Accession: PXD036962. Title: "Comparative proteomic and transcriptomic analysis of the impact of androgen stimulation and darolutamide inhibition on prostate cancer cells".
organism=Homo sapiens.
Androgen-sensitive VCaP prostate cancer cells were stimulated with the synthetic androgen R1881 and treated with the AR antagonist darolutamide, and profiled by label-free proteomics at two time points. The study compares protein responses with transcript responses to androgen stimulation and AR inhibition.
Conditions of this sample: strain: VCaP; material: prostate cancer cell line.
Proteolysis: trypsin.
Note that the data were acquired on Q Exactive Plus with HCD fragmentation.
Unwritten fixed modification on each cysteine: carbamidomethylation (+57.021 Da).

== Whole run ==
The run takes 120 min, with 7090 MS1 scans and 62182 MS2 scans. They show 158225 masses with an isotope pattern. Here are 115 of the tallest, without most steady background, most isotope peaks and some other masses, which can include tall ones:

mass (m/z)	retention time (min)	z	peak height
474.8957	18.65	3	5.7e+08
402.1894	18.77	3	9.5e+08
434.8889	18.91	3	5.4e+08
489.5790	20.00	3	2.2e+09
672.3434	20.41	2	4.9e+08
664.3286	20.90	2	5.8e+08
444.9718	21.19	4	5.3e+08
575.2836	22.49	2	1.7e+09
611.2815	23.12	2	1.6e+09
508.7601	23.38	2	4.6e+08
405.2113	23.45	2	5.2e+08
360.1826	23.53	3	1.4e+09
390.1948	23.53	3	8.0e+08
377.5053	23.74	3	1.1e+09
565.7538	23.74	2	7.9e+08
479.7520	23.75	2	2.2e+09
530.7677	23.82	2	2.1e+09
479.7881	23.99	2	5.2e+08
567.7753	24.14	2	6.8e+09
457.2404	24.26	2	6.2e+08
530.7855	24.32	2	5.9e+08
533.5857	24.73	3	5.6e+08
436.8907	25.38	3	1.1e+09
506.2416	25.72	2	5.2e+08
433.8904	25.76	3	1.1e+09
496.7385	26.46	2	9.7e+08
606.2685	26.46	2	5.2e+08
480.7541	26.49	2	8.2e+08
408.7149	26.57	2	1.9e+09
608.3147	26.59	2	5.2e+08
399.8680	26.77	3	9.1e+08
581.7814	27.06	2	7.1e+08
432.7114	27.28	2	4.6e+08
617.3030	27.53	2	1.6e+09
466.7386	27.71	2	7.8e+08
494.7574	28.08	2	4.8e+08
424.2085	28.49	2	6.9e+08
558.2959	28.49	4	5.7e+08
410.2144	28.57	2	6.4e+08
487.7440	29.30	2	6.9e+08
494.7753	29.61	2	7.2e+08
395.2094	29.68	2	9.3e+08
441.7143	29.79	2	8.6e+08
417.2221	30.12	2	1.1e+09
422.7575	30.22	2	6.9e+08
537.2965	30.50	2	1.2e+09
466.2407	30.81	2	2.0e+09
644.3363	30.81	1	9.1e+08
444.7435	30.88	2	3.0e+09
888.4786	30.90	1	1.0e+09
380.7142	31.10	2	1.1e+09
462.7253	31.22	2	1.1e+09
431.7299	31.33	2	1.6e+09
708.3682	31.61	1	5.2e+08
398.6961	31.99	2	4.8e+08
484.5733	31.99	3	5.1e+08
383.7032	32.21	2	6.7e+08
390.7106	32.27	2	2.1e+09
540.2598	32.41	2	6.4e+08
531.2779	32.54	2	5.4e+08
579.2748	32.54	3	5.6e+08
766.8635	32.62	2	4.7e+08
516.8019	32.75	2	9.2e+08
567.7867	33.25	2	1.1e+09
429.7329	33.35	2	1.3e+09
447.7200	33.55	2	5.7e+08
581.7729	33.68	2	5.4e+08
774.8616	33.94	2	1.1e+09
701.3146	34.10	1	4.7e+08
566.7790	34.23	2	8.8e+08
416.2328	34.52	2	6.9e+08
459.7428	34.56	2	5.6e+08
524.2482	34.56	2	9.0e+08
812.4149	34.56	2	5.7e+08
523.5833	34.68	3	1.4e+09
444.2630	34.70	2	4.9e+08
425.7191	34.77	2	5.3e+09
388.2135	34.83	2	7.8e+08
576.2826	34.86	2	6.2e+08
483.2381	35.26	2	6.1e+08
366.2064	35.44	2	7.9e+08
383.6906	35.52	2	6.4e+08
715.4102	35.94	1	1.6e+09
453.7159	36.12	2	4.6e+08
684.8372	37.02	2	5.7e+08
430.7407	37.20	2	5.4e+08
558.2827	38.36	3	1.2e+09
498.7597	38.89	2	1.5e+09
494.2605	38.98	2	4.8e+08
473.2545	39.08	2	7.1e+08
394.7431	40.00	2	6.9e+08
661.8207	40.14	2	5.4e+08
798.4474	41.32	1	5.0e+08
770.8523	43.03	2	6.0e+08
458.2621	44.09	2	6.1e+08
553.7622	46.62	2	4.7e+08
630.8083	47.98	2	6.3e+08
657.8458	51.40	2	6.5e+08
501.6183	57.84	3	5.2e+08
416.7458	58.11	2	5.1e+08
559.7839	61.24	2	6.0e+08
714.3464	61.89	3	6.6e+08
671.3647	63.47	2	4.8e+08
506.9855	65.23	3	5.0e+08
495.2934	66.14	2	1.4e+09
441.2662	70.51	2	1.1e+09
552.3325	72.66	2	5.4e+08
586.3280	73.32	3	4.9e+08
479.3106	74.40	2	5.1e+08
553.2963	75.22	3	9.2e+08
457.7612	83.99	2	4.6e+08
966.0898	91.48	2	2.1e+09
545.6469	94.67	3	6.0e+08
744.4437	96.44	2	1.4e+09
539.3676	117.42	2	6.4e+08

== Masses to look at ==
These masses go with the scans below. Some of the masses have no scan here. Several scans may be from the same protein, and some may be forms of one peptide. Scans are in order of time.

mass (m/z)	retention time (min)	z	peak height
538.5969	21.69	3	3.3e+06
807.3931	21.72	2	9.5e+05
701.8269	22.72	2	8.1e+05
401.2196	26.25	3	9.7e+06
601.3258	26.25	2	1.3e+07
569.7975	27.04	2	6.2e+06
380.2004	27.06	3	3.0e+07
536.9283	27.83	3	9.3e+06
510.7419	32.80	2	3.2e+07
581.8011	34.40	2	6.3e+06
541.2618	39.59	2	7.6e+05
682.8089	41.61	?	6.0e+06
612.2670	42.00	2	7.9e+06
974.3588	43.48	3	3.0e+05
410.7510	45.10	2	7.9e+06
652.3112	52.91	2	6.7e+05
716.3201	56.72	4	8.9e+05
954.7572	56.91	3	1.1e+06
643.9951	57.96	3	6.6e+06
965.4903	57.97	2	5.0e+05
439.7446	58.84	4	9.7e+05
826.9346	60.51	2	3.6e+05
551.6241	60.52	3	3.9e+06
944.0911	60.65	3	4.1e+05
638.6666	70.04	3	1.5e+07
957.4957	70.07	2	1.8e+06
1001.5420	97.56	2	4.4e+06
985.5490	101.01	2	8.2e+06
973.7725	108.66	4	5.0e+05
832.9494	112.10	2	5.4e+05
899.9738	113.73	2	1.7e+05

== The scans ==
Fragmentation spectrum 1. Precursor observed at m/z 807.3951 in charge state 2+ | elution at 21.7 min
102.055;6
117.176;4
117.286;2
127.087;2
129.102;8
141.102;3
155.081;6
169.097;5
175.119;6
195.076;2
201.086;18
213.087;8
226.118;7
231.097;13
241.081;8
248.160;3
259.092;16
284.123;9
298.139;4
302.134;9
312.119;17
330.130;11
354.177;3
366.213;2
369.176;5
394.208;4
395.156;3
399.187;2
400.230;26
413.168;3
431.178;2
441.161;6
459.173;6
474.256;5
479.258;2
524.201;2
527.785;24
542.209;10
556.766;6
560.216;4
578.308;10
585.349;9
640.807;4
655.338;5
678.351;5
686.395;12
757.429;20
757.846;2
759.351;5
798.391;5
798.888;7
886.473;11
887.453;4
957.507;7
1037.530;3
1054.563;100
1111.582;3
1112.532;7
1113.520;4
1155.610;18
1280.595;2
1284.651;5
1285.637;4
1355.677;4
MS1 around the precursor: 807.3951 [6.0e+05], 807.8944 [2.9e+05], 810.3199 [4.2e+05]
Fragment matches: a1+ (102.055), int. PA-CO (141.102), int. PA (169.097), y1+ (175.119), int. EA (201.086), int. PQ (226.118), a2+ (231.097), b2-H2O+ (241.081), b2+ (259.092), int. PAE (298.139), a3+ (302.134), b3-H2O+ (312.119), b3+ (330.130), int. PAEA (369.176), int. AETP (399.187), y3+ (400.230), a4+ (431.178), b4-H2O+ (441.161), b4+ (459.173), y9++ (479.258), y10++ (527.785), b5-H2O+ (542.209), b5+ (560.216), y11++ (578.308), y5+ (585.349), y13++ (678.351), y6+ (686.395), y7+ (757.429), precursor-H2O++ (798.391), precursor-H2O++ 13C (798.888), y8+ (886.473), y9+ (957.507), y10-NH3+ (1037.530), y10+ (1054.563), y11+ (1155.610), y12+ (1284.651), y13+ (1355.677)
Top candidate: EEAETPAEATGKPQR 99%
From: Protein KRI1 homolog (KRI1, Q8N9T8)

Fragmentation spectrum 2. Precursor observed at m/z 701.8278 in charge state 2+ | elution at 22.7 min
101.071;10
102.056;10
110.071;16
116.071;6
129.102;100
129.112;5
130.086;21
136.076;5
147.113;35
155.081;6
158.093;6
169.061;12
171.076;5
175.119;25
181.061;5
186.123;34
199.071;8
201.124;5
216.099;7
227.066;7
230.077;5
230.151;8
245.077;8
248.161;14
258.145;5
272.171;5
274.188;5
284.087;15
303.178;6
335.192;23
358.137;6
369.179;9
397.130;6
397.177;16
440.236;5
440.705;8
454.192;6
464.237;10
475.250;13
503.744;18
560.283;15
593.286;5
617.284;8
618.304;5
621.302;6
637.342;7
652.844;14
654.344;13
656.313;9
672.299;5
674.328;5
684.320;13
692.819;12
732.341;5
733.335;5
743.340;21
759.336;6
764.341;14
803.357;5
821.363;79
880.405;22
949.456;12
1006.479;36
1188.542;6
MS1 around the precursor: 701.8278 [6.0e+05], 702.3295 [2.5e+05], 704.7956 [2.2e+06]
Fragment matches: Imm-E (102.056), y1-H2O+ (129.102), y1-NH3+ (130.086), y1+ (147.113), b2+ (169.061), int. GK (186.123), y2-H2O+ (230.151), y2+ (248.161), b3+ (284.087), y3+ (335.192), int. GGNE (358.137), b5+ (454.192), y4+ (464.237), y10++ (503.744), y11++ (560.283), b7-H2O+ (621.302), precursor-H2O++ (692.819), y7+ (764.341), y8-H2O+ (803.357), y8+ (821.363), y9+ (949.456), y10+ (1006.479)
Top candidate: AD[Dehydrated]DLGKGGNEESTK 85% / other 15%
From: Superoxide dismutase [Cu-Zn] (SOD1, P00441)

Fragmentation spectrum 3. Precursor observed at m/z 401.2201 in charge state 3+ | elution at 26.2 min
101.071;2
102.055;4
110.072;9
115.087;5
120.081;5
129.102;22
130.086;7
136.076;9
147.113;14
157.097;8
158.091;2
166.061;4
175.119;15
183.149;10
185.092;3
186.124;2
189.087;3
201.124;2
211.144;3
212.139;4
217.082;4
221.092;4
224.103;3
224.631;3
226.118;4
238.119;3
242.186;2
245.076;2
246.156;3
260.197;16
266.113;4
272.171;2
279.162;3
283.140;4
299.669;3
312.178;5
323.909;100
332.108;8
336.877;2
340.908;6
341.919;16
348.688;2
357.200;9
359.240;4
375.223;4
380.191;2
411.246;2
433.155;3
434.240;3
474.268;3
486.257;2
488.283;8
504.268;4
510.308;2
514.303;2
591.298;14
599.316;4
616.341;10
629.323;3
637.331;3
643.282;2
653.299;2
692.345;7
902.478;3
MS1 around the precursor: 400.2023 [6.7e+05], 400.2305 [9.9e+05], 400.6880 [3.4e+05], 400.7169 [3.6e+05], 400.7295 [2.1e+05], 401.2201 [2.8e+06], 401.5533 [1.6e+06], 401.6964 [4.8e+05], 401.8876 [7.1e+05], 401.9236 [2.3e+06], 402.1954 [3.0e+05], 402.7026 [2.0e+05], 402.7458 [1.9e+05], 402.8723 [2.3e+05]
Fragment matches: Imm-E (102.055), y1-H2O+ (129.102), y1-NH3+ (130.086), y1+ (147.113), y2-H2O+ (242.186), y2+ (260.197), a3+ (272.171), b3-NH3+ (283.140), y3+ (375.223), b4-NH3+ (380.191), y4-H2O+ (486.257), y4+ (504.268), b5+ (510.308), y5+ (591.298), y6+ (692.345), y8+ (902.478)
Top candidate: NGKPITSEDIK 99%
From: ATP-dependent 6-phosphofructokinase, muscle type (PFKM, P08237)

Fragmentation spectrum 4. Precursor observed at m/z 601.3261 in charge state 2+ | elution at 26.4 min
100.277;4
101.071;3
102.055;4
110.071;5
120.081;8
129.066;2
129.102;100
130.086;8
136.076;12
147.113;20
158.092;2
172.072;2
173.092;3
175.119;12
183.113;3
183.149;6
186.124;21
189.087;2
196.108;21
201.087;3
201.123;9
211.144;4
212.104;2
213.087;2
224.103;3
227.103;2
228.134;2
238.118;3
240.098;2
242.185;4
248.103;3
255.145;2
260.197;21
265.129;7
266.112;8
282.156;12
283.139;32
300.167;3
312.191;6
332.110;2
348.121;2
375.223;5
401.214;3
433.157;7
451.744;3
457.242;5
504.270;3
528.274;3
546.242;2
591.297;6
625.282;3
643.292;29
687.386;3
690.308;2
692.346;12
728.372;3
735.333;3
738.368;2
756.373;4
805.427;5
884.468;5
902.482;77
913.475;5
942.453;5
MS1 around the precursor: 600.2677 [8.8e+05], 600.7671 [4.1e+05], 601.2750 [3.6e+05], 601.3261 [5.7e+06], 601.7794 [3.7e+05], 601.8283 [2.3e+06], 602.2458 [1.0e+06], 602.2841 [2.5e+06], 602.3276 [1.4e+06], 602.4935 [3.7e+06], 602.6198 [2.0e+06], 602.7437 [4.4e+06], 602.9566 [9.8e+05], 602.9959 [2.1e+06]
The same neutral mass as scan 3, at another charge and at about the same time. The peaks in common include scan 3's y1+, y2+, y3+, y4+, y5+, y6+ and y8+.
Fragment matches: Imm-E (102.055), y1-H2O+ (129.102), y1-NH3+ (130.086), y1+ (147.113), b2+ (172.072), y2-H2O+ (242.185), y2+ (260.197), b3-H2O+ (282.156), b3-NH3+ (283.139), b3+ (300.167), int. PIT (312.191), int. SED (332.110), y3+ (375.223), int. TSED (433.157), y8++ (451.744), y4+ (504.270), b10++ (528.274), y5+ (591.297), int. PITSED (643.292), y6+ (692.346), y7+ (805.427), y8-H2O+ (884.468), y8+ (902.482), b9+ (942.453)
Top candidate: NGKPITSEDIK 99%
From: ATP-dependent 6-phosphofructokinase, muscle type (PFKM, P08237)

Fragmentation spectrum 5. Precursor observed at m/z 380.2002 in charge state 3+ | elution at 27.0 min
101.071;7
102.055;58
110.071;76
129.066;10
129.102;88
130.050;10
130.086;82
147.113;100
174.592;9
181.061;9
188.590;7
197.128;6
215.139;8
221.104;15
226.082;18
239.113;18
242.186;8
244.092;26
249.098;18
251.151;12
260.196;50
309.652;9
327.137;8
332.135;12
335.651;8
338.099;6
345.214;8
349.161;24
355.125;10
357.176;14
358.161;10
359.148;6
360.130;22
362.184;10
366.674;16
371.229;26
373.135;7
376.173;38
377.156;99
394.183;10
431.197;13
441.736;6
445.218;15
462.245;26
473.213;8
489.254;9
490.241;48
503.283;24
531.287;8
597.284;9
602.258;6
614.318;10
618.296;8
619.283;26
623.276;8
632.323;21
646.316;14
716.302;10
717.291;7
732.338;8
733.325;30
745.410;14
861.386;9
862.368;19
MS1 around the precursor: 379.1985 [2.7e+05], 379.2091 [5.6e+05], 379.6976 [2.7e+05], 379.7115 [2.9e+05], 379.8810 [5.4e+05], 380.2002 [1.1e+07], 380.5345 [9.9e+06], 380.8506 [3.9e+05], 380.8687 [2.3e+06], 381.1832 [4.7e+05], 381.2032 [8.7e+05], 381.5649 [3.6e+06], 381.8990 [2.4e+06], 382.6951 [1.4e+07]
Fragment matches: a1+ (101.071), Imm-E (102.055), Imm-H (110.071), y1-H2O+ (129.102), y1-NH3+ (130.086), y1+ (147.113), b3-H2O++ (188.590), int. EN-H2O (226.082), b2-H2O+ (239.113), y2-H2O+ (242.186), int. EN (244.092), int. HL (251.151), y2+ (260.196), b5-H2O++ (309.652), int. ENE-H2O (355.125), int. LEN (357.176), b6-H2O++ (366.674), y3-H2O+ (371.229), int. ENE (373.135), b3-H2O+ (376.173), b3-NH3+ (377.156), b3+ (394.183), b7-H2O++ (431.197), y7++ (441.736), b4-H2O+ (489.254), b4-NH3+ (490.241), y4+ (503.283), y5-H2O+ (614.318), b5-H2O+ (618.296), b5-NH3+ (619.283), y5+ (632.323), b6-H2O+ (732.338), b6-NH3+ (733.325), y6+ (745.410), b7-H2O+ (861.386), b7-NH3+ (862.368)
Top candidate: QQHLENELK 99%
From: Utrophin (UTRN, P46939)

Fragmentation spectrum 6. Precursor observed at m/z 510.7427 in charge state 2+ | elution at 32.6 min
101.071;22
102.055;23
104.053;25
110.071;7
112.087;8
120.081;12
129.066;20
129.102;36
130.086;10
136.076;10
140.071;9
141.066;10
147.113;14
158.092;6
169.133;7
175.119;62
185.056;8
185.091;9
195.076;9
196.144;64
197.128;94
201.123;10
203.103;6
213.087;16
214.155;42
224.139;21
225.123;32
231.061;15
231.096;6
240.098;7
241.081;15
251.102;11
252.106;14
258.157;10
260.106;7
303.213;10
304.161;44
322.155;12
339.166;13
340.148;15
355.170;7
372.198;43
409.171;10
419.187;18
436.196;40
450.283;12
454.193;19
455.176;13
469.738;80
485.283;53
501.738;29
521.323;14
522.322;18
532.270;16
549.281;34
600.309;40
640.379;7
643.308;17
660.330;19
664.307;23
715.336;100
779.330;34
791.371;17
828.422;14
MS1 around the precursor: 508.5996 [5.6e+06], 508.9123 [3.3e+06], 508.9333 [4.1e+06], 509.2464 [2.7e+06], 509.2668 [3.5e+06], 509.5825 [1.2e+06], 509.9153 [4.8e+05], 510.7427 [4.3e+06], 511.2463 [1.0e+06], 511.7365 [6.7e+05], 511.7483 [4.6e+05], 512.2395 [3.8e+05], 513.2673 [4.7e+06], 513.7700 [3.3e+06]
Fragment matches: a1+ (101.071), Imm-M (104.053), Imm-R-NH3 (112.087), y1-NH3+ (158.092), y1+ (175.119), a2+ (214.155), b2-H2O+ (224.139), b2-NH3+ (225.123), y2-CH4SO+ (258.157), y2+ (322.155), b3-H2O+ (339.166), b3-NH3+ (340.148), y3-CH4SO+ (372.198), y3+ (436.196), b4-H2O+ (454.193), b4-NH3+ (455.176), y4-CH4SO+ (485.283), precursor-H2O++ (501.738), y4+ (549.281), y5-CH4SO+ (600.309), y5+ (664.307), y6-CH4SO+ (715.336), y6+ (779.330), y7-CH4SO+ (828.422)
Top candidate: QLDDLNM[Oxidation]R 99%
From: Utrophin (UTRN, P46939)

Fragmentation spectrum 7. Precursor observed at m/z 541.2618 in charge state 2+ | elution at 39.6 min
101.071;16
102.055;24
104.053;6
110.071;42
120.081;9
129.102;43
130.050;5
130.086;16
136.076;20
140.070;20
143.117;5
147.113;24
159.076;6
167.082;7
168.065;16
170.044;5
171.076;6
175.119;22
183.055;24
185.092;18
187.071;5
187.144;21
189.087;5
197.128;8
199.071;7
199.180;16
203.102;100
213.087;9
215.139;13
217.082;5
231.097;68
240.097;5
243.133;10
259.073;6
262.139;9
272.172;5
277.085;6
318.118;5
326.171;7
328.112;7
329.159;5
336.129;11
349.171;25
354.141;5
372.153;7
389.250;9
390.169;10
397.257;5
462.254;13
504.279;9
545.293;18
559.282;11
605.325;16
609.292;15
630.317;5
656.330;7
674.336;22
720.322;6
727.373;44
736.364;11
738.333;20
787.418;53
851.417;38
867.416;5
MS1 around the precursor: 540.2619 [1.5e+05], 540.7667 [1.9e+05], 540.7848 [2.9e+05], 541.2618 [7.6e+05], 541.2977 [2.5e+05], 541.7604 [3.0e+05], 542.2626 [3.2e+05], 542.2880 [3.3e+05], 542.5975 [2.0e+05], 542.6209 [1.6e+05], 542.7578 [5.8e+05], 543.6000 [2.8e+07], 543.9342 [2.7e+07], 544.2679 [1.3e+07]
Fragment matches: Imm-E (102.055), Imm-M (104.053), y1-H2O+ (129.102), y1-NH3+ (130.086), y1+ (147.113), a2+ (203.102), b2-H2O+ (213.087), b2+ (231.097), y2+ (262.139), b3-H2O+ (326.171), y3+ (349.171), int. LEM[Oxidation] (390.169), y4+ (462.254), y5-CH4SO+ (545.293), y5+ (609.292), y6-CH4SO+ (674.336), y6-H2O+ (720.322), y6+ (738.333), y7-CH4SO+ (787.418), y7+ (851.417)
Top candidate: TELEM[Oxidation]LSDK 90%
From: Utrophin (UTRN, P46939)

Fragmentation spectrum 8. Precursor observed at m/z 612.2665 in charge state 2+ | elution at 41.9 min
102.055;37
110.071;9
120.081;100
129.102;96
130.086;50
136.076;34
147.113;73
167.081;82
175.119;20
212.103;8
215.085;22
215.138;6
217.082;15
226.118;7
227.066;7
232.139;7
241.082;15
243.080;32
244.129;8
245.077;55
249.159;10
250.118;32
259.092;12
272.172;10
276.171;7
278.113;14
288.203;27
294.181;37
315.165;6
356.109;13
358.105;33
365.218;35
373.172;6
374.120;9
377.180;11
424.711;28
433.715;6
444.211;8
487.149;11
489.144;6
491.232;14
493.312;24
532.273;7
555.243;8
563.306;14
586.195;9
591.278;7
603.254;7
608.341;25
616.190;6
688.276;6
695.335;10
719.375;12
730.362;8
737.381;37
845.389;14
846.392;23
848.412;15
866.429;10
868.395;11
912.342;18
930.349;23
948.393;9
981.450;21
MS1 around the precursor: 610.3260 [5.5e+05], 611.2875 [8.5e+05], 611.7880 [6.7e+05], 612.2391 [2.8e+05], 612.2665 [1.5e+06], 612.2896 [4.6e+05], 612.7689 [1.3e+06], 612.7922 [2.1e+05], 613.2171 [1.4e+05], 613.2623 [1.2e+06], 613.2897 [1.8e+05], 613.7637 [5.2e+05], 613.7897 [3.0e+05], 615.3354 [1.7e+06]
Fragment matches: nothing assigned
Top candidate: unassigned

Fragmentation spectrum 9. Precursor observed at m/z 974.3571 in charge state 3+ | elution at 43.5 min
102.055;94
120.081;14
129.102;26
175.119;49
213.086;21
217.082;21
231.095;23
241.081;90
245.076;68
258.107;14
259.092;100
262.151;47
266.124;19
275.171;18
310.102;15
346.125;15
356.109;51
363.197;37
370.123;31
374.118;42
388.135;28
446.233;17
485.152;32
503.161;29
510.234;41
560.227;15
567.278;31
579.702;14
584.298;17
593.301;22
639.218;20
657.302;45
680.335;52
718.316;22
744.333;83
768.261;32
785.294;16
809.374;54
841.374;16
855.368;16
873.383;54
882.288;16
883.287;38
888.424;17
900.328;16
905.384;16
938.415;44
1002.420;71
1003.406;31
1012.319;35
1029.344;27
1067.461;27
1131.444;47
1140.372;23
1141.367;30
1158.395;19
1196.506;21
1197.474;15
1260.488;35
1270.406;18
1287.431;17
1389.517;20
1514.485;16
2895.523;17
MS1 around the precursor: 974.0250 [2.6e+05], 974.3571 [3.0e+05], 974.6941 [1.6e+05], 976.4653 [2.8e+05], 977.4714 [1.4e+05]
Fragment matches: Imm-E (102.055), Imm-F (120.081), y1+ (175.119), int. TE-H2O (213.086), int. ES (217.082), int. TE (231.095), int. EE-H2O (241.081), int. ED (245.076), int. EE (259.092), y2+ (262.151), b2+ (266.124), int. EES (346.125), int. EED-H2O (356.109), y3+ (363.197), int. EEE-H2O (370.123), int. EED (374.118), int. EEE (388.135), y4-CH4SO+ (446.233), int. EEDE (503.161), y4+ (510.234), b9++ (579.702), y5-CH4SO+ (593.301), b5-NH3+ (639.218), y5+ (657.302), y6-CH4SO+ (680.335), y6+ (744.333), b6-NH3+ (768.261), b6+ (785.294), y7-CH4SO+ (809.374), y7-H2O+ (855.368), y7+ (873.383), b7-H2O+ (882.288), b7-NH3+ (883.287), y8-CH4SO+ (938.415), y8+ (1002.420), b8-NH3+ (1012.319), b8+ (1029.344), y9-CH4SO+ (1067.461), y9+ (1131.444), b9-H2O+ (1140.372), b9-NH3+ (1141.367), b9+ (1158.395), y10-CH4SO+ (1196.506), y10+ (1260.488), b10-NH3+ (1270.406), b10+ (1287.431), b12-NH3+ (1514.485)
Top candidate: QHCTEEDEEEDEEEEEESFM[Oxidation]TSR as its M+1 isotope 99%
From: Serine/threonine-protein phosphatase 4 regulatory subunit 2 (PPP4R2, Q9NY27)

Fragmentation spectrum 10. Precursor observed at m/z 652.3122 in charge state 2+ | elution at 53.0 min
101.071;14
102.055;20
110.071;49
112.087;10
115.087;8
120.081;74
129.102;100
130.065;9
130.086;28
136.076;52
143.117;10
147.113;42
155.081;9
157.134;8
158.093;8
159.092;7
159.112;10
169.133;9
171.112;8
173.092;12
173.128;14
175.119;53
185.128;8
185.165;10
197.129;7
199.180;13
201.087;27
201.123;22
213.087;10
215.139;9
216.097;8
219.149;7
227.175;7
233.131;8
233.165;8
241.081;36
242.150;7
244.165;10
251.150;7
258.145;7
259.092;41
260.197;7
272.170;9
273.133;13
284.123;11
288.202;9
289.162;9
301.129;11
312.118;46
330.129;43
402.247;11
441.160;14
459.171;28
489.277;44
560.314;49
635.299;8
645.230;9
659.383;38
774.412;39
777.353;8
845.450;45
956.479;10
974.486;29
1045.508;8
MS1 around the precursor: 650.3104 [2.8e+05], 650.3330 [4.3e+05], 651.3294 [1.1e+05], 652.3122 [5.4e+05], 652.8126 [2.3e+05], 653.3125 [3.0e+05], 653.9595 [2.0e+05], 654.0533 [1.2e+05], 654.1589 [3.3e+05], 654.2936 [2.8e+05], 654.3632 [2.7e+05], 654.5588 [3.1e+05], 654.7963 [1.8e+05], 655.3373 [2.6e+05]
Fragment matches: Imm-E (102.055), Imm-R-NH3 (112.087), int. VA-CO (143.117), int. TA-H2O (155.081), y1-NH3+ (158.093), int. VA (171.112), int. TA (173.092), int. SL-CO (173.128), y1+ (175.119), int. AE (201.087), int. SL (201.123), b2-H2O+ (241.081), int. VAS (258.145), b2+ (259.092), y2+ (289.162), b3-H2O+ (312.118), b3+ (330.129), y3+ (402.247), b4-H2O+ (441.160), b4+ (459.171), y4+ (489.277), y5+ (560.314), b6+ (645.230), y6+ (659.383), y7+ (774.412), y8+ (845.450), y9-H2O+ (956.479), y9+ (974.486)
Top candidate: [Formyl]-ETAEADVASLNR 85% / other 15%
From: Isoform 2 of Tropomyosin alpha-1 chain (TPM1, P09493-2) (or a close relative)

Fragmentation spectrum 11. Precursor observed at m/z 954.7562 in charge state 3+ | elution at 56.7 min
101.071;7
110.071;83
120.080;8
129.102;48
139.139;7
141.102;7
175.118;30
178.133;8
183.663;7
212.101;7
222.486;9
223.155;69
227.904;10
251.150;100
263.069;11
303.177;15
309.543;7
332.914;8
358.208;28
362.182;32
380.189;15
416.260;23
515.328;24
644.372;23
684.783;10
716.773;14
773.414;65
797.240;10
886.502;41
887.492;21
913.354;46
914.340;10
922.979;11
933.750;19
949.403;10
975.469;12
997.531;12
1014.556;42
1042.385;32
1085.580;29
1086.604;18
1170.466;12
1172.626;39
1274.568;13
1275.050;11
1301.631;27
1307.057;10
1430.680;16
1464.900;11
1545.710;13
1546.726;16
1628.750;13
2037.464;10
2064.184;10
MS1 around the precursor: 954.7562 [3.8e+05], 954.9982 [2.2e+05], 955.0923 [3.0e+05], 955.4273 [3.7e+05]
Fragment matches: Imm-Q (101.071), Imm-H (110.071), y1+ (175.118), a2+ (223.155), b2+ (251.150), int. M[Oxidation]D (263.069), y2+ (303.177), b3-H2O+ (362.182), b3+ (380.189), y3+ (416.260), y4+ (515.328), y5+ (644.372), b12++ (716.773), y6+ (773.414), y7+ (886.502), b8+ (913.354), y16++ (975.469), y8-NH3+ (997.531), y8+ (1014.556), b9+ (1042.385), y9+ (1085.580), y10+ (1172.626)
Top candidate: HLESSDEDEKM[Oxidation]DEESAQIEEVLQR 99%
From: Utrophin (UTRN, P46939)

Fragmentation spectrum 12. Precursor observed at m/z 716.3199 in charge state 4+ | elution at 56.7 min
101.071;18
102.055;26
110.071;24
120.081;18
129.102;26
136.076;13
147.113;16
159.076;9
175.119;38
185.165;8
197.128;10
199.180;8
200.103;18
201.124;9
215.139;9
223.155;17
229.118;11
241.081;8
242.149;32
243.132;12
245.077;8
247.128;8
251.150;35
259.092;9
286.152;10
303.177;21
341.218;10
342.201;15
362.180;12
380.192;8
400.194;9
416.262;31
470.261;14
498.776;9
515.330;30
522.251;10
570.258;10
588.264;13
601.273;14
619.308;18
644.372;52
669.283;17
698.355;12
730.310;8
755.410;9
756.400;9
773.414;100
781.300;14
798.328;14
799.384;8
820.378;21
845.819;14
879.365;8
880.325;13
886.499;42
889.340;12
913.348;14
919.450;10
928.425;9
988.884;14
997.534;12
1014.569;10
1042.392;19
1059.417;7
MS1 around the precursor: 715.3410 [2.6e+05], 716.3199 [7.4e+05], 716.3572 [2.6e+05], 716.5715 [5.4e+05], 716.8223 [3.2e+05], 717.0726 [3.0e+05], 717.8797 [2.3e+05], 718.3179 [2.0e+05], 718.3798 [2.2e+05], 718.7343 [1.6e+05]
The same neutral mass as scan 11, at another charge and at about the same time. Recurring here: that scan's b9+, y1+, y2+, y3+, y4+, y5+, y6+ and y7+.
Fragment matches: Imm-Q (101.071), Imm-E (102.055), Imm-H (110.071), int. SA (159.076), y1+ (175.119), int. AQ (200.103), int. EV-CO (201.124), int. LE-CO (215.139), a2+ (223.155), int. EV (229.118), int. EE-H2O (241.081), int. QI (242.149), int. LE (243.132), int. DE (245.077), b2+ (251.150), int. EE (259.092), y2-NH3+ (286.152), y2+ (303.177), int. VLQ (341.218), int. EVL (342.201), b3-H2O+ (362.180), b3+ (380.192), y3+ (416.262), int. EVLQ (470.261), y8-H2O++ (498.776), y4+ (515.330), y5+ (644.372), b6+ (669.283), y6-H2O+ (755.410), y6+ (773.414), b13++ (781.300), b7+ (798.328), b14++ (845.819), b15-H2O++ (880.325), y7+ (886.499), b15++ (889.340), b8+ (913.348), b17++ (988.884), y8-NH3+ (997.534), b9+ (1042.392)
Top candidate: HLESSDEDEKM[Oxidation]DEESAQIEEVLQR 99%
From: Utrophin (UTRN, P46939)

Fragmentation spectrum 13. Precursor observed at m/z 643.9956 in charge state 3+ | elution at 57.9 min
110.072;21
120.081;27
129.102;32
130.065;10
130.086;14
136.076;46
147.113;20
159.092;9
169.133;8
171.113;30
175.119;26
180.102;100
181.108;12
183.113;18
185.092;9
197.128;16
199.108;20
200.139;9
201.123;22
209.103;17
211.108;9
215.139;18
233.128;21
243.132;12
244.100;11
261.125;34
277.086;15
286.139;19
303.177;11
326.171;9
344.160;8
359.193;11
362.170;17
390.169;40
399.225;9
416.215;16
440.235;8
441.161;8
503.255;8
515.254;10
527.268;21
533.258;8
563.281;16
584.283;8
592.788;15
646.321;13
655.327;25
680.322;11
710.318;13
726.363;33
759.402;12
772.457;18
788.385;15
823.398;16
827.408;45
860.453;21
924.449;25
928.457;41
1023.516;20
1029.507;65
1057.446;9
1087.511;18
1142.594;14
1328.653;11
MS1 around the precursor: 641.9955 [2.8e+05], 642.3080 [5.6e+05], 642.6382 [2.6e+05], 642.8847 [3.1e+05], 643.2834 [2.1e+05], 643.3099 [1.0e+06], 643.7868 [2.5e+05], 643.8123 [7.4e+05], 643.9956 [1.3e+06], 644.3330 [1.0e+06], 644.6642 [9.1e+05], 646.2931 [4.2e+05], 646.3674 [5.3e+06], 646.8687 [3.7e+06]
Fragment matches: Imm-H (110.072), y1+ (175.119), b2-CH4SO+ (197.128), a2+ (233.128), b2+ (261.125), int. VDA (286.139), y2+ (303.177), b3-CH4SO+ (326.171), a3+ (362.170), b3+ (390.169), int. IVDA (399.225), y3+ (440.235), b4+ (503.255), y9++ (515.254), y4+ (527.268), y10-NH3++ (563.281), y5+ (655.327), y6+ (726.363), b7+ (788.385), y7+ (827.408), y8+ (928.457), y9+ (1029.507), y10+ (1142.594), y12+ (1328.653)
Top candidate: IM[Oxidation]EIVDAITTTAQSHQR 90% / IM[Oxidation]EVIDAITTTAQSHQR 5%
From: ATP-dependent 6-phosphofructokinase, muscle type (PFKM, P08237)
Looks chimeric with: TPYTIM[Oxidation]FGPDK, 2+, precursor 643.31. Ions: y1+ (147.113), b2+ (199.108), y3+ (359.193), y4+ (416.215), y6+ (710.318), y7+ (823.398), y8+ (924.449), y9+ (1087.511)

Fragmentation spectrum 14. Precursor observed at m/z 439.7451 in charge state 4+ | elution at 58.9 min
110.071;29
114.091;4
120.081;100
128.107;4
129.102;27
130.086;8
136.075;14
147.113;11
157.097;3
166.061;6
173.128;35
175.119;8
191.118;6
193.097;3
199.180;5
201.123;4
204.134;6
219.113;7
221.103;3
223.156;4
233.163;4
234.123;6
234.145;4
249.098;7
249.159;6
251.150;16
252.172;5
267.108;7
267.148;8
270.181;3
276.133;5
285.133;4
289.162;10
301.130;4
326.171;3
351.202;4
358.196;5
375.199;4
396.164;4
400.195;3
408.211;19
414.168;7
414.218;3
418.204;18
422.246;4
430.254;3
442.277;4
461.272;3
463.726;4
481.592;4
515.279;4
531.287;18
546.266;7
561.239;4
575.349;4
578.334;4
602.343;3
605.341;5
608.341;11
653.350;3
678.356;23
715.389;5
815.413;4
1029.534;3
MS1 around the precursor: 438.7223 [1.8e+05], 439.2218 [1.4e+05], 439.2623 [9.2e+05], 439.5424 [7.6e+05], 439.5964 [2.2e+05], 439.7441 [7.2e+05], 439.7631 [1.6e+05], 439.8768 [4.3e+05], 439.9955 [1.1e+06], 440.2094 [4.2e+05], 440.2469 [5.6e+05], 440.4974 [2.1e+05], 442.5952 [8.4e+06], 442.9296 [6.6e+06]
Fragment matches: Imm-H (110.071), Imm-F (120.081), y1-H2O+ (129.102), y1-NH3+ (130.086), Imm-Y (136.075), y1+ (147.113), a2+ (173.128), b2+ (201.123), y2+ (204.134), int. LH-CO (223.156), int. LH (251.150), int. HY (301.130), y3+ (351.202), y6++ (358.196), int. NLF (375.199), y7++ (422.246), y12+++ (481.592), y9++ (515.279), y5+ (578.334), y11++ (653.350), y6+ (715.389), y9+ (1029.534)
Top candidate: SILHYIADKHNLFGK 99%
From: Glutathione S-transferase A4 (GSTA4, O15217)

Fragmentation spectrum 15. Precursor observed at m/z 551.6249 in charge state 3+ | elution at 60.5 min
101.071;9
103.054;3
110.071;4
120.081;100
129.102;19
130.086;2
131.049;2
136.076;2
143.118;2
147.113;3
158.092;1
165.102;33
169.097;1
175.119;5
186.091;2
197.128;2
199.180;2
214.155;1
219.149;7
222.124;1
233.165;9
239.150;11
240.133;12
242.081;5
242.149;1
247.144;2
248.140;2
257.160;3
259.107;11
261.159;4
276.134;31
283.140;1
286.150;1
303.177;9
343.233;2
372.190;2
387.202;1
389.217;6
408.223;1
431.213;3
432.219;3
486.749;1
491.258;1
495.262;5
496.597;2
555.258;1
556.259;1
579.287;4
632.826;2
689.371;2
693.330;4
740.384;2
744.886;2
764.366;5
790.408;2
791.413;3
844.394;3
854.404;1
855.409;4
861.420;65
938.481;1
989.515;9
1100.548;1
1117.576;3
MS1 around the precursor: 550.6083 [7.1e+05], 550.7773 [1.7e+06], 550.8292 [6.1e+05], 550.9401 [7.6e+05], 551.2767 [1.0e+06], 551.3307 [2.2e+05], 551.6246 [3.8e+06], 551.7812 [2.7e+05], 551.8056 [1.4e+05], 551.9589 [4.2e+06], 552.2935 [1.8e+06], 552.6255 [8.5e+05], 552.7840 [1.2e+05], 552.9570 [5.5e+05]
Fragment matches: Imm-Q (101.071), Imm-F (120.081), y1-NH3+ (158.092), int. PA (169.097), y1+ (175.119), int. QL-CO (214.155), int. LF-CO (233.165), int. QL (242.149), a2+ (248.140), int. QK (257.160), b2-NH3+ (259.107), int. LF (261.159), b2+ (276.134), int. PAN (283.140), y2-NH3+ (286.150), y2+ (303.177), b3-NH3+ (372.190), b3+ (389.217), y7++ (431.213), y3+ (432.219), y8-NH3++ (486.749), y8++ (495.262), y4+ (579.287), y10++ (632.826), y11++ (689.371), y5+ (693.330), y12-NH3++ (744.886), y6+ (764.366), y7-NH3+ (844.394), y7+ (861.420), y8+ (989.515), y9-NH3+ (1100.548), y9+ (1117.576)
Top candidate: FQLFQKPANFEQR 99%
From: Utrophin (UTRN, P46939)

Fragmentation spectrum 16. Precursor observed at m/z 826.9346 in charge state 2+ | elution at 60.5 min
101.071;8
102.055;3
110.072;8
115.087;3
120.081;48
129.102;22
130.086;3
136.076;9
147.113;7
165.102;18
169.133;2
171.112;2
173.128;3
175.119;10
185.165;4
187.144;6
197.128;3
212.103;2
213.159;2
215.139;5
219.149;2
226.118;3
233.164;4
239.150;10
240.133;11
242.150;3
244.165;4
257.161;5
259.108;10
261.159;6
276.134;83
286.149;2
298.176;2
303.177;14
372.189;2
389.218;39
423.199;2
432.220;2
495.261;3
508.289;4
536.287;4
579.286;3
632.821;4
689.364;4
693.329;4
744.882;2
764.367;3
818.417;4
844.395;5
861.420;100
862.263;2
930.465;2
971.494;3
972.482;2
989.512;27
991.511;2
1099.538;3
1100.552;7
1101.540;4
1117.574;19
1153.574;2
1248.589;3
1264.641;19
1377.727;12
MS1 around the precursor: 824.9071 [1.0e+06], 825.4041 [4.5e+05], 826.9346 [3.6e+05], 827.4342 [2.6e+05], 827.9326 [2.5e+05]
The same neutral mass as scan 15, in a different charge state and at about the same time. Shared peaks include scan 15's y5+, y6+, y7+, y8+, y8++, y9+, y10++ and y11++.
Fragment matches: Imm-Q (101.071), Imm-E (102.055), Imm-F (120.081), y1+ (175.119), int. LF-CO (233.164), int. QL (242.150), int. QK (257.161), b2-NH3+ (259.108), int. LF (261.159), b2+ (276.134), y2-NH3+ (286.149), y2+ (303.177), b3-NH3+ (372.189), b3+ (389.218), y3+ (432.220), y8++ (495.261), a4+ (508.289), b4+ (536.287), y4+ (579.286), y10++ (632.821), y11++ (689.364), y5+ (693.329), y12-NH3++ (744.882), y6+ (764.367), precursor-NH3++ (818.417), y7-NH3+ (844.395), y7+ (861.420), y8-NH3+ (972.482), y8+ (989.512), y9-NH3+ (1100.552), y9+ (1117.574), y10+ (1264.641), y11+ (1377.727)
Top candidate: FQLFQKPANFEQR 99%
From: Utrophin (UTRN, P46939)

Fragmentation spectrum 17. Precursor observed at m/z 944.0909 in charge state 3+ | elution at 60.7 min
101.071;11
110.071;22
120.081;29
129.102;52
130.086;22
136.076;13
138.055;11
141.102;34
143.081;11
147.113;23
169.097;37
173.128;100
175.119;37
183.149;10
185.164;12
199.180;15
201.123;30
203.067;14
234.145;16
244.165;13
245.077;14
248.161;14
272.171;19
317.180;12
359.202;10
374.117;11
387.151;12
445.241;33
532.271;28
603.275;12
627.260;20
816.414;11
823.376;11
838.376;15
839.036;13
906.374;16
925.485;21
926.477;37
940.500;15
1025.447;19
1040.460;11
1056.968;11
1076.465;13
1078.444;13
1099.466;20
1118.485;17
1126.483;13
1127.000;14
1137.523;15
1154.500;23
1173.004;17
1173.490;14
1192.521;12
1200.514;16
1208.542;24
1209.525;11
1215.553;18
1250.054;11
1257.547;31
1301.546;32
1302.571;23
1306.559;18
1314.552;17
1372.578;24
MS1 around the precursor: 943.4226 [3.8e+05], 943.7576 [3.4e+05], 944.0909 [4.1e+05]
Fragment matches: Imm-F (120.081), y1-H2O+ (129.102), y1-NH3+ (130.086), y1+ (147.113), b2+ (203.067), y2+ (248.161), y7+ (823.376), y16++ (906.374), y20++ (1099.466), y10+ (1137.523), y21++ (1173.004), y11+ (1208.542), b12-H2O+ (1257.547)
Top candidate: SDLPAFSAEVEEESEAGKESEETETK as its M+2 isotope 90%
From: Zinc finger protein 292 (ZNF292, O60281)

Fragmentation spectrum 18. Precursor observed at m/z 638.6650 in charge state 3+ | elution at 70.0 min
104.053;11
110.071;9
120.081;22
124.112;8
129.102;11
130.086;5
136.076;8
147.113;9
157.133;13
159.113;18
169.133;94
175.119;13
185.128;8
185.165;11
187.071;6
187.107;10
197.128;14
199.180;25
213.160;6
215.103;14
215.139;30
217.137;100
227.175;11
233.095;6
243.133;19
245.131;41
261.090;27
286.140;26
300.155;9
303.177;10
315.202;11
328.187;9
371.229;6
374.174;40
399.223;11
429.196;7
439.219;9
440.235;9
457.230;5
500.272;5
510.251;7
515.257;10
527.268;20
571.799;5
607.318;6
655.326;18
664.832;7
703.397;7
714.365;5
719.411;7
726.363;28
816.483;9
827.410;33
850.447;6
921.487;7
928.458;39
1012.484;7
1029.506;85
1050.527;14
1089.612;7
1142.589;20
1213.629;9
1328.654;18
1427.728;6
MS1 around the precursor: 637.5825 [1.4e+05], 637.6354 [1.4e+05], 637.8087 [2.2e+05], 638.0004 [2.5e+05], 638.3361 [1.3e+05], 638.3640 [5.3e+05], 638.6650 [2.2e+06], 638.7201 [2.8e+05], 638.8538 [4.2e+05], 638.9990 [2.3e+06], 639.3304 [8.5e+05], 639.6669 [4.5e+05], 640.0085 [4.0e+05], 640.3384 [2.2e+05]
Relative to scan 13, this peptide measures about 15.99 Da lighter. Shared peaks include that scan's y5+, y6+, y7+, y8+, y9+, y9++, y10+ and y12+. Moved by the same mass: that scan's b2+ to 245.131, b3+ to 374.174.
Fragment matches: Imm-M (104.053), Imm-H (110.071), int. AI-CO (157.133), y1+ (175.119), int. AI (185.128), int. IV-CO (185.165), int. DA (187.071), int. VD-CO (187.107), int. IT-H2O (197.128), int. IV (213.160), int. VD (215.103), int. IT (215.139), a2+ (217.137), int. ME-CO (233.095), int. EI (243.133), b2+ (245.131), int. ME (261.090), int. VDA (286.140), int. DAI (300.155), y2+ (303.177), int. IVD (328.187), b3+ (374.174), int. IVDA (399.223), y3+ (440.235), int. EIVD (457.230), y9++ (515.257), y4+ (527.268), y10++ (571.799), y11++ (607.318), y5+ (655.326), y12++ (664.832), y13++ (714.365), y6+ (726.363), y7+ (827.410), y8+ (928.458), y9-NH3+ (1012.484), y9+ (1029.506), y10+ (1142.589), y11+ (1213.629), y12+ (1328.654), y13+ (1427.728)
Top candidate: IMEIVDAITTTAQSHQR 98%
From: ATP-dependent 6-phosphofructokinase, muscle type (PFKM, P08237)

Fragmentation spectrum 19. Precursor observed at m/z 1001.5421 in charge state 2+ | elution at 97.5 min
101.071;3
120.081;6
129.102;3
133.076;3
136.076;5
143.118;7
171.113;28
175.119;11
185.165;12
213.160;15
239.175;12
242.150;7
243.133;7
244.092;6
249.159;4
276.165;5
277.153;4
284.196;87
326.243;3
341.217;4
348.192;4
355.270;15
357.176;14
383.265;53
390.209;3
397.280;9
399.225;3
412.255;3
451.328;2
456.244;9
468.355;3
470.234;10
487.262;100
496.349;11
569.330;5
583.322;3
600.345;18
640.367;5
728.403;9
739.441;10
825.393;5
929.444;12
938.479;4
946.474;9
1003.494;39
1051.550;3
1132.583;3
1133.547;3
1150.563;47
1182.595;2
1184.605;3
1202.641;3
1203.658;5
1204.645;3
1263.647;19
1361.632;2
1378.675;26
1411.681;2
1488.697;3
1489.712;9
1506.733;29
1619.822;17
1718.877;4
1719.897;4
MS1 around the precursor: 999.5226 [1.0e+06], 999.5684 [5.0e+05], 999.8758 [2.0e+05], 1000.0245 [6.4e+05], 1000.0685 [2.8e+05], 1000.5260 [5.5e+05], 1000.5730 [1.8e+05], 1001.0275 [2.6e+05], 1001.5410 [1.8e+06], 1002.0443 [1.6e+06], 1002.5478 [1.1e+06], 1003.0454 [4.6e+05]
Fragment matches: Imm-Q (101.071), Imm-F (120.081), a2+ (143.118), b2+ (171.113), y1+ (175.119), int. VI-CO (185.165), int. VI (213.160), int. IQ (242.150), int. QD (244.092), y2+ (276.165), b3+ (284.196), int. IVI (326.243), int. VIQ (341.217), a4+ (355.270), int. IQD (357.176), b4+ (383.265), y3+ (390.209), int. VIQD (456.244), a5+ (468.355), y4-NH3+ (470.234), y4+ (487.262), b5+ (496.349), y5-NH3+ (583.322), y5+ (600.345), y6+ (728.403), b7+ (739.441), y7-NH3+ (929.444), y7+ (946.474), y8+ (1003.494), y9-NH3+ (1133.547), y9+ (1150.563), y10+ (1263.647), y11+ (1378.675), y12-NH3+ (1489.712), y12+ (1506.733), y13+ (1619.822), y14+ (1718.877)
Top candidate: AVIVIQDIFGW[Dioxidation]QLPNTR 90%
From: Carboxymethylenebutenolidase homolog (CMBL, Q96DG6)

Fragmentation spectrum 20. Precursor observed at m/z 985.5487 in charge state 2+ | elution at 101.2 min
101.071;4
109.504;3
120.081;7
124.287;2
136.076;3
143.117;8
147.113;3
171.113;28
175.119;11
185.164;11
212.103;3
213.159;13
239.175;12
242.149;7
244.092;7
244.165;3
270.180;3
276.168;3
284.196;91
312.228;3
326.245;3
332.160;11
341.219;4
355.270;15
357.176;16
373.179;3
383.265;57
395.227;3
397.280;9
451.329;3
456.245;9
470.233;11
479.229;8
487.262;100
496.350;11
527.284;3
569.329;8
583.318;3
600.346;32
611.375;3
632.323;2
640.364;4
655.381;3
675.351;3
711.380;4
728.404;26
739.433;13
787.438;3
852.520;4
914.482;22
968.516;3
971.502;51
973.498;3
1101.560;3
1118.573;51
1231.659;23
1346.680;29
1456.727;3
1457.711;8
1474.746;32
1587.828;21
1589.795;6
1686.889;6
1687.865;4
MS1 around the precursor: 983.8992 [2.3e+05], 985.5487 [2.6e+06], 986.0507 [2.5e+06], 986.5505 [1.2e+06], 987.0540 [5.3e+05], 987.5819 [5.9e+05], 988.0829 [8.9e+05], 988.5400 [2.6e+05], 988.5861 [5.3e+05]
Against scan 19, the neutral mass is about 31.99 Da lighter. The peaks in common include that scan's b4+, b5+, b7+, y1+, y2+, y4+, y5+ and y6+. Moved by the same mass: that scan's y7+ to 914.482, y8+ to 971.502, y9+ to 1118.573, y10+ to 1231.659, y11+ to 1346.680.
Fragment matches: Imm-Q (101.071), Imm-F (120.081), a2+ (143.117), b2+ (171.113), y1+ (175.119), int. VI-CO (185.164), int. PN (212.103), int. VI (213.159), int. IQ (242.149), int. QD (244.092), y2+ (276.168), b3+ (284.196), int. VIV (312.228), int. IVI (326.245), int. VIQ (341.219), a4+ (355.270), int. IQD (357.176), y3-NH3+ (373.179), b4+ (383.265), int. VIQD (456.245), y4-NH3+ (470.233), y4+ (487.262), b5+ (496.350), y5-NH3+ (583.318), y5+ (600.346), y6-NH3+ (711.380), y6+ (728.404), b7+ (739.433), b8+ (852.520), y7+ (914.482), y8+ (971.502), y9+ (1118.573), y10+ (1231.659), y11+ (1346.680), y12-H2O+ (1456.727), y12-NH3+ (1457.711), y12+ (1474.746), y13+ (1587.828), y14+ (1686.889)
Top candidate: AVIVIQDIFGWQLPNTR 99%
From: Carboxymethylenebutenolidase homolog (CMBL, Q96DG6)

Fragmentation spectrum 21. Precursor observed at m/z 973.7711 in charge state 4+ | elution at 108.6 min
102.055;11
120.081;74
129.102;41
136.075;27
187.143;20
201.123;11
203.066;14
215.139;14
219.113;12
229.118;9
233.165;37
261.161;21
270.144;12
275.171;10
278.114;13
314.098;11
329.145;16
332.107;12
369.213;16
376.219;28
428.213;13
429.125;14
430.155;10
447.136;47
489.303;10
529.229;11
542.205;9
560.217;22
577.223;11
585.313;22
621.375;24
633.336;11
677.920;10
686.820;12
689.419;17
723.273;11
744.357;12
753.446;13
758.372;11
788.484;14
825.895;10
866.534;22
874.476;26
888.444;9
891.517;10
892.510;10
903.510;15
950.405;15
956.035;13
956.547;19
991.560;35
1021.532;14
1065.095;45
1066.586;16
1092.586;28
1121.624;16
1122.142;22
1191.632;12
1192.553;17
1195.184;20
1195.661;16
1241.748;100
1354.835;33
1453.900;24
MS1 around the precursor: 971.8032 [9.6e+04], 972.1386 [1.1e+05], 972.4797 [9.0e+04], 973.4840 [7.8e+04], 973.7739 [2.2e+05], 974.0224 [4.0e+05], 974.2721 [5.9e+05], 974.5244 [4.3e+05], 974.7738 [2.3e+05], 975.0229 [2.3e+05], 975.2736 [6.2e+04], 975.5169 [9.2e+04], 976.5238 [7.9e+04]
Fragment matches: Imm-E (102.055), Imm-F (120.081), y1-H2O+ (129.102), Imm-Y (136.075), int. TL-CO (187.143), int. SL (201.123), b2+ (203.066), int. TL (215.139), int. FA (219.113), int. DI (229.118), int. LF-CO (233.165), int. LF (261.161), y2+ (275.171), int. YN (278.114), b3-H2O+ (314.098), int. NDV (329.145), b3+ (332.107), y3+ (376.219), int. NDVV (428.213), b4-H2O+ (429.125), int. AEND (430.155), b4+ (447.136), y4+ (489.303), b5-H2O+ (542.205), b5+ (560.217), y11++ (621.375), y12++ (677.920), b12-H2O++ (686.820), y6+ (689.419), b6+ (723.273), y7+ (788.484), b14++ (825.895), y16++ (891.517), y8+ (903.510), b8+ (950.405), y17++ (956.035), y18++ (991.560), y19++ (1065.095), y20++ (1121.624), b10+ (1192.553), y21++ (1195.184), y11+ (1241.748), y12+ (1354.835), y13+ (1453.900)
Top candidate: DSEDIYNLKNPTLFIFAENDVVIPLKDVSLLTQK 99%
From: Carboxymethylenebutenolidase homolog (CMBL, Q96DG6)

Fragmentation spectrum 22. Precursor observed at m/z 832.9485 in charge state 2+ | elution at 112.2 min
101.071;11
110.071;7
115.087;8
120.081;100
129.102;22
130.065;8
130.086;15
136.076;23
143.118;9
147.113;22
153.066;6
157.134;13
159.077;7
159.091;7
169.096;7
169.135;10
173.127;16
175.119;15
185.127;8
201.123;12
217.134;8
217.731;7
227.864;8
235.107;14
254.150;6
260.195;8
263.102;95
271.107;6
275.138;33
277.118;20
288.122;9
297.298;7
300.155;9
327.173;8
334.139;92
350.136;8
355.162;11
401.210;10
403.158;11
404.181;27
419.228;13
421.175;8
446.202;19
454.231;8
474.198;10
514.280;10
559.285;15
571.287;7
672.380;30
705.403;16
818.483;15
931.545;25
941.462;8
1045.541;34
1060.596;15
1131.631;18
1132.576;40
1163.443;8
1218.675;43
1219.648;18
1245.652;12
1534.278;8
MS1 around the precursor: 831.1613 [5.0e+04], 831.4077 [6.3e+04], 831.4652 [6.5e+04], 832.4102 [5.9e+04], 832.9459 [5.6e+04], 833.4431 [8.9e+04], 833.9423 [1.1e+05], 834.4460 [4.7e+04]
Fragment matches: Imm-F (120.081), y1-H2O+ (129.102), y1-NH3+ (130.086), y1+ (147.113), int. AI-CO (157.134), int. SA (159.077), Imm-W (159.091), int. IS-CO (173.127), int. AI (185.127), int. IS (201.123), a2+ (235.107), y2+ (260.195), b2+ (263.102), int. DAI (300.155), b3+ (334.139), int. LNW[Dioxidation] (446.202), int. LLNW[Dioxidation] (559.285), y5+ (705.403), y6+ (818.483), y7+ (931.545), y8+ (1060.596), y9+ (1131.631), y10+ (1218.675)
Top candidate: FDAISAELLNW[Dioxidation]ILK 85% / other 15%
From: Utrophin (UTRN, P46939)

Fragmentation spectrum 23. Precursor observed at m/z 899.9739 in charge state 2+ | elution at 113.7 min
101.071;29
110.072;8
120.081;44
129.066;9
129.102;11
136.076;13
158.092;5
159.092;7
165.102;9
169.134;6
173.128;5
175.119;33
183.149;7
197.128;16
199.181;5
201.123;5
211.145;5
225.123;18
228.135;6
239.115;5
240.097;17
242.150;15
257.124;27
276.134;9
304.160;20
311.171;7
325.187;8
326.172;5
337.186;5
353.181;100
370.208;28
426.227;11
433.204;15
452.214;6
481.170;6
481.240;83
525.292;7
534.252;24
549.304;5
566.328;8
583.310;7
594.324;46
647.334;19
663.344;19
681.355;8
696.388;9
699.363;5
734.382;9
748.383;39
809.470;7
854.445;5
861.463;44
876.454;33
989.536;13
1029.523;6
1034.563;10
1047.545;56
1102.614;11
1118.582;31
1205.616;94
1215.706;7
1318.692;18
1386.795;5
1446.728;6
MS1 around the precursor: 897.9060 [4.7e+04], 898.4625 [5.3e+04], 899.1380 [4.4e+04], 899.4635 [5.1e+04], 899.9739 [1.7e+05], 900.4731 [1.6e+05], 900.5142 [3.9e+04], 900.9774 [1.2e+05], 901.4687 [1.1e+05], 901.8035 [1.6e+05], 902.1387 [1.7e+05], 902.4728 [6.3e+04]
Fragment matches: Imm-Q (101.071), y1-NH3+ (158.092), Imm-W (159.092), int. LS-CO (173.128), y1+ (175.119), a2+ (197.128), int. LS (201.123), b2+ (225.123), int. LQ (242.150), int. QQ (257.124), y2+ (304.160), a3+ (325.187), b3+ (353.181), int. LQQ (370.208), y3+ (433.204), b4+ (481.240), y4+ (534.252), a5+ (566.328), b5+ (594.324), y5+ (647.334), b6-H2O+ (663.344), b6+ (681.355), b7-H2O+ (734.382), y6+ (748.383), y7+ (861.463), y8+ (1047.545), y9+ (1118.582), y10+ (1205.616), y11+ (1318.692)
Top candidate: [Gln->pyro-Glu]-QLQQLSAWLTLTEER 99%
From: Utrophin (UTRN, P46939)

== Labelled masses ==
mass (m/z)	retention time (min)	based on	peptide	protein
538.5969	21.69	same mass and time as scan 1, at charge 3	EEAETPAEATGKPQR	KRI1
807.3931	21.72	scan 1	EEAETPAEATGKPQR	KRI1
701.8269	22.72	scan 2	AD[Dehydrated]DLGKGGNEESTK	SOD1
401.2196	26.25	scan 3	NGKPITSEDIK	PFKM
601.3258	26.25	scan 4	NGKPITSEDIK	PFKM
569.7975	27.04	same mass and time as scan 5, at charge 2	QQHLENELK	UTRN
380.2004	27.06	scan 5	QQHLENELK	UTRN
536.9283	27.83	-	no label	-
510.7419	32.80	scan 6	QLDDLNM[Oxidation]R	UTRN
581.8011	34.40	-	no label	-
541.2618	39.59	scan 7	TELEM[Oxidation]LSDK	UTRN
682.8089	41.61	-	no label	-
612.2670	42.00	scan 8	no label	-
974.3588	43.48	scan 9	QHCTEEDEEEDEEEEEESFM[Oxidation]TSR as its M+1 isotope	PPP4R2
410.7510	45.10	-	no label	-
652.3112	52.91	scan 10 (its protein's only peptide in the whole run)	[Formyl]-ETAEADVASLNR	TPM1 (or a close relative) (rests on one peptide)
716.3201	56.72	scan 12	HLESSDEDEKM[Oxidation]DEESAQIEEVLQR	UTRN
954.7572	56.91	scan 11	HLESSDEDEKM[Oxidation]DEESAQIEEVLQR	UTRN
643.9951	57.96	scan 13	IM[Oxidation]EIVDAITTTAQSHQR	PFKM
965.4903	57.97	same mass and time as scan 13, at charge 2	IM[Oxidation]EIVDAITTTAQSHQR	PFKM
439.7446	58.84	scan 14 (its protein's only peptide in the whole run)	SILHYIADKHNLFGK	GSTA4 (rests on one peptide)
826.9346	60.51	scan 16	FQLFQKPANFEQR	UTRN
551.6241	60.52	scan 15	FQLFQKPANFEQR	UTRN
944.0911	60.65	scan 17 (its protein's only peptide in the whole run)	SDLPAFSAEVEEESEAGKESEETETK as its M+2 isotope	ZNF292 (rests on one peptide)
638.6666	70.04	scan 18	IMEIVDAITTTAQSHQR	PFKM
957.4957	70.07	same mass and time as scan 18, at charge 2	IMEIVDAITTTAQSHQR	PFKM
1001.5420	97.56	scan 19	AVIVIQDIFGW[Dioxidation]QLPNTR	CMBL
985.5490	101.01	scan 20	AVIVIQDIFGWQLPNTR	CMBL
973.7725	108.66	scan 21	DSEDIYNLKNPTLFIFAENDVVIPLKDVSLLTQK	CMBL
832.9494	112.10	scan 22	FDAISAELLNW[Dioxidation]ILK	UTRN
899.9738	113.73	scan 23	[Gln->pyro-Glu]-QLQQLSAWLTLTEER	UTRN

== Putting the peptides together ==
- Scans 3, 4, 13 and 18: 2 peptides of ATP-dependent 6-phosphofructokinase, muscle type (PFKM, P08237). These scans cover residues 185-201 and 270-280 of its 780 residues.
- Scans 5, 6, 7, 11, 12, 15, 16, 22 and 23: 7 peptides of Utrophin (UTRN, P46939). These scans cover residues 426-440, 692-705, 897-905, 1431-1443, 1792-1815, 2142-2150 and 2773-2780 of its 3433 residues.
- Scans 19, 20 and 21: 2 peptides of Carboxymethylenebutenolidase homolog (CMBL, Q96DG6). These scans cover residues 44-60 and 160-193 of its 245 residues.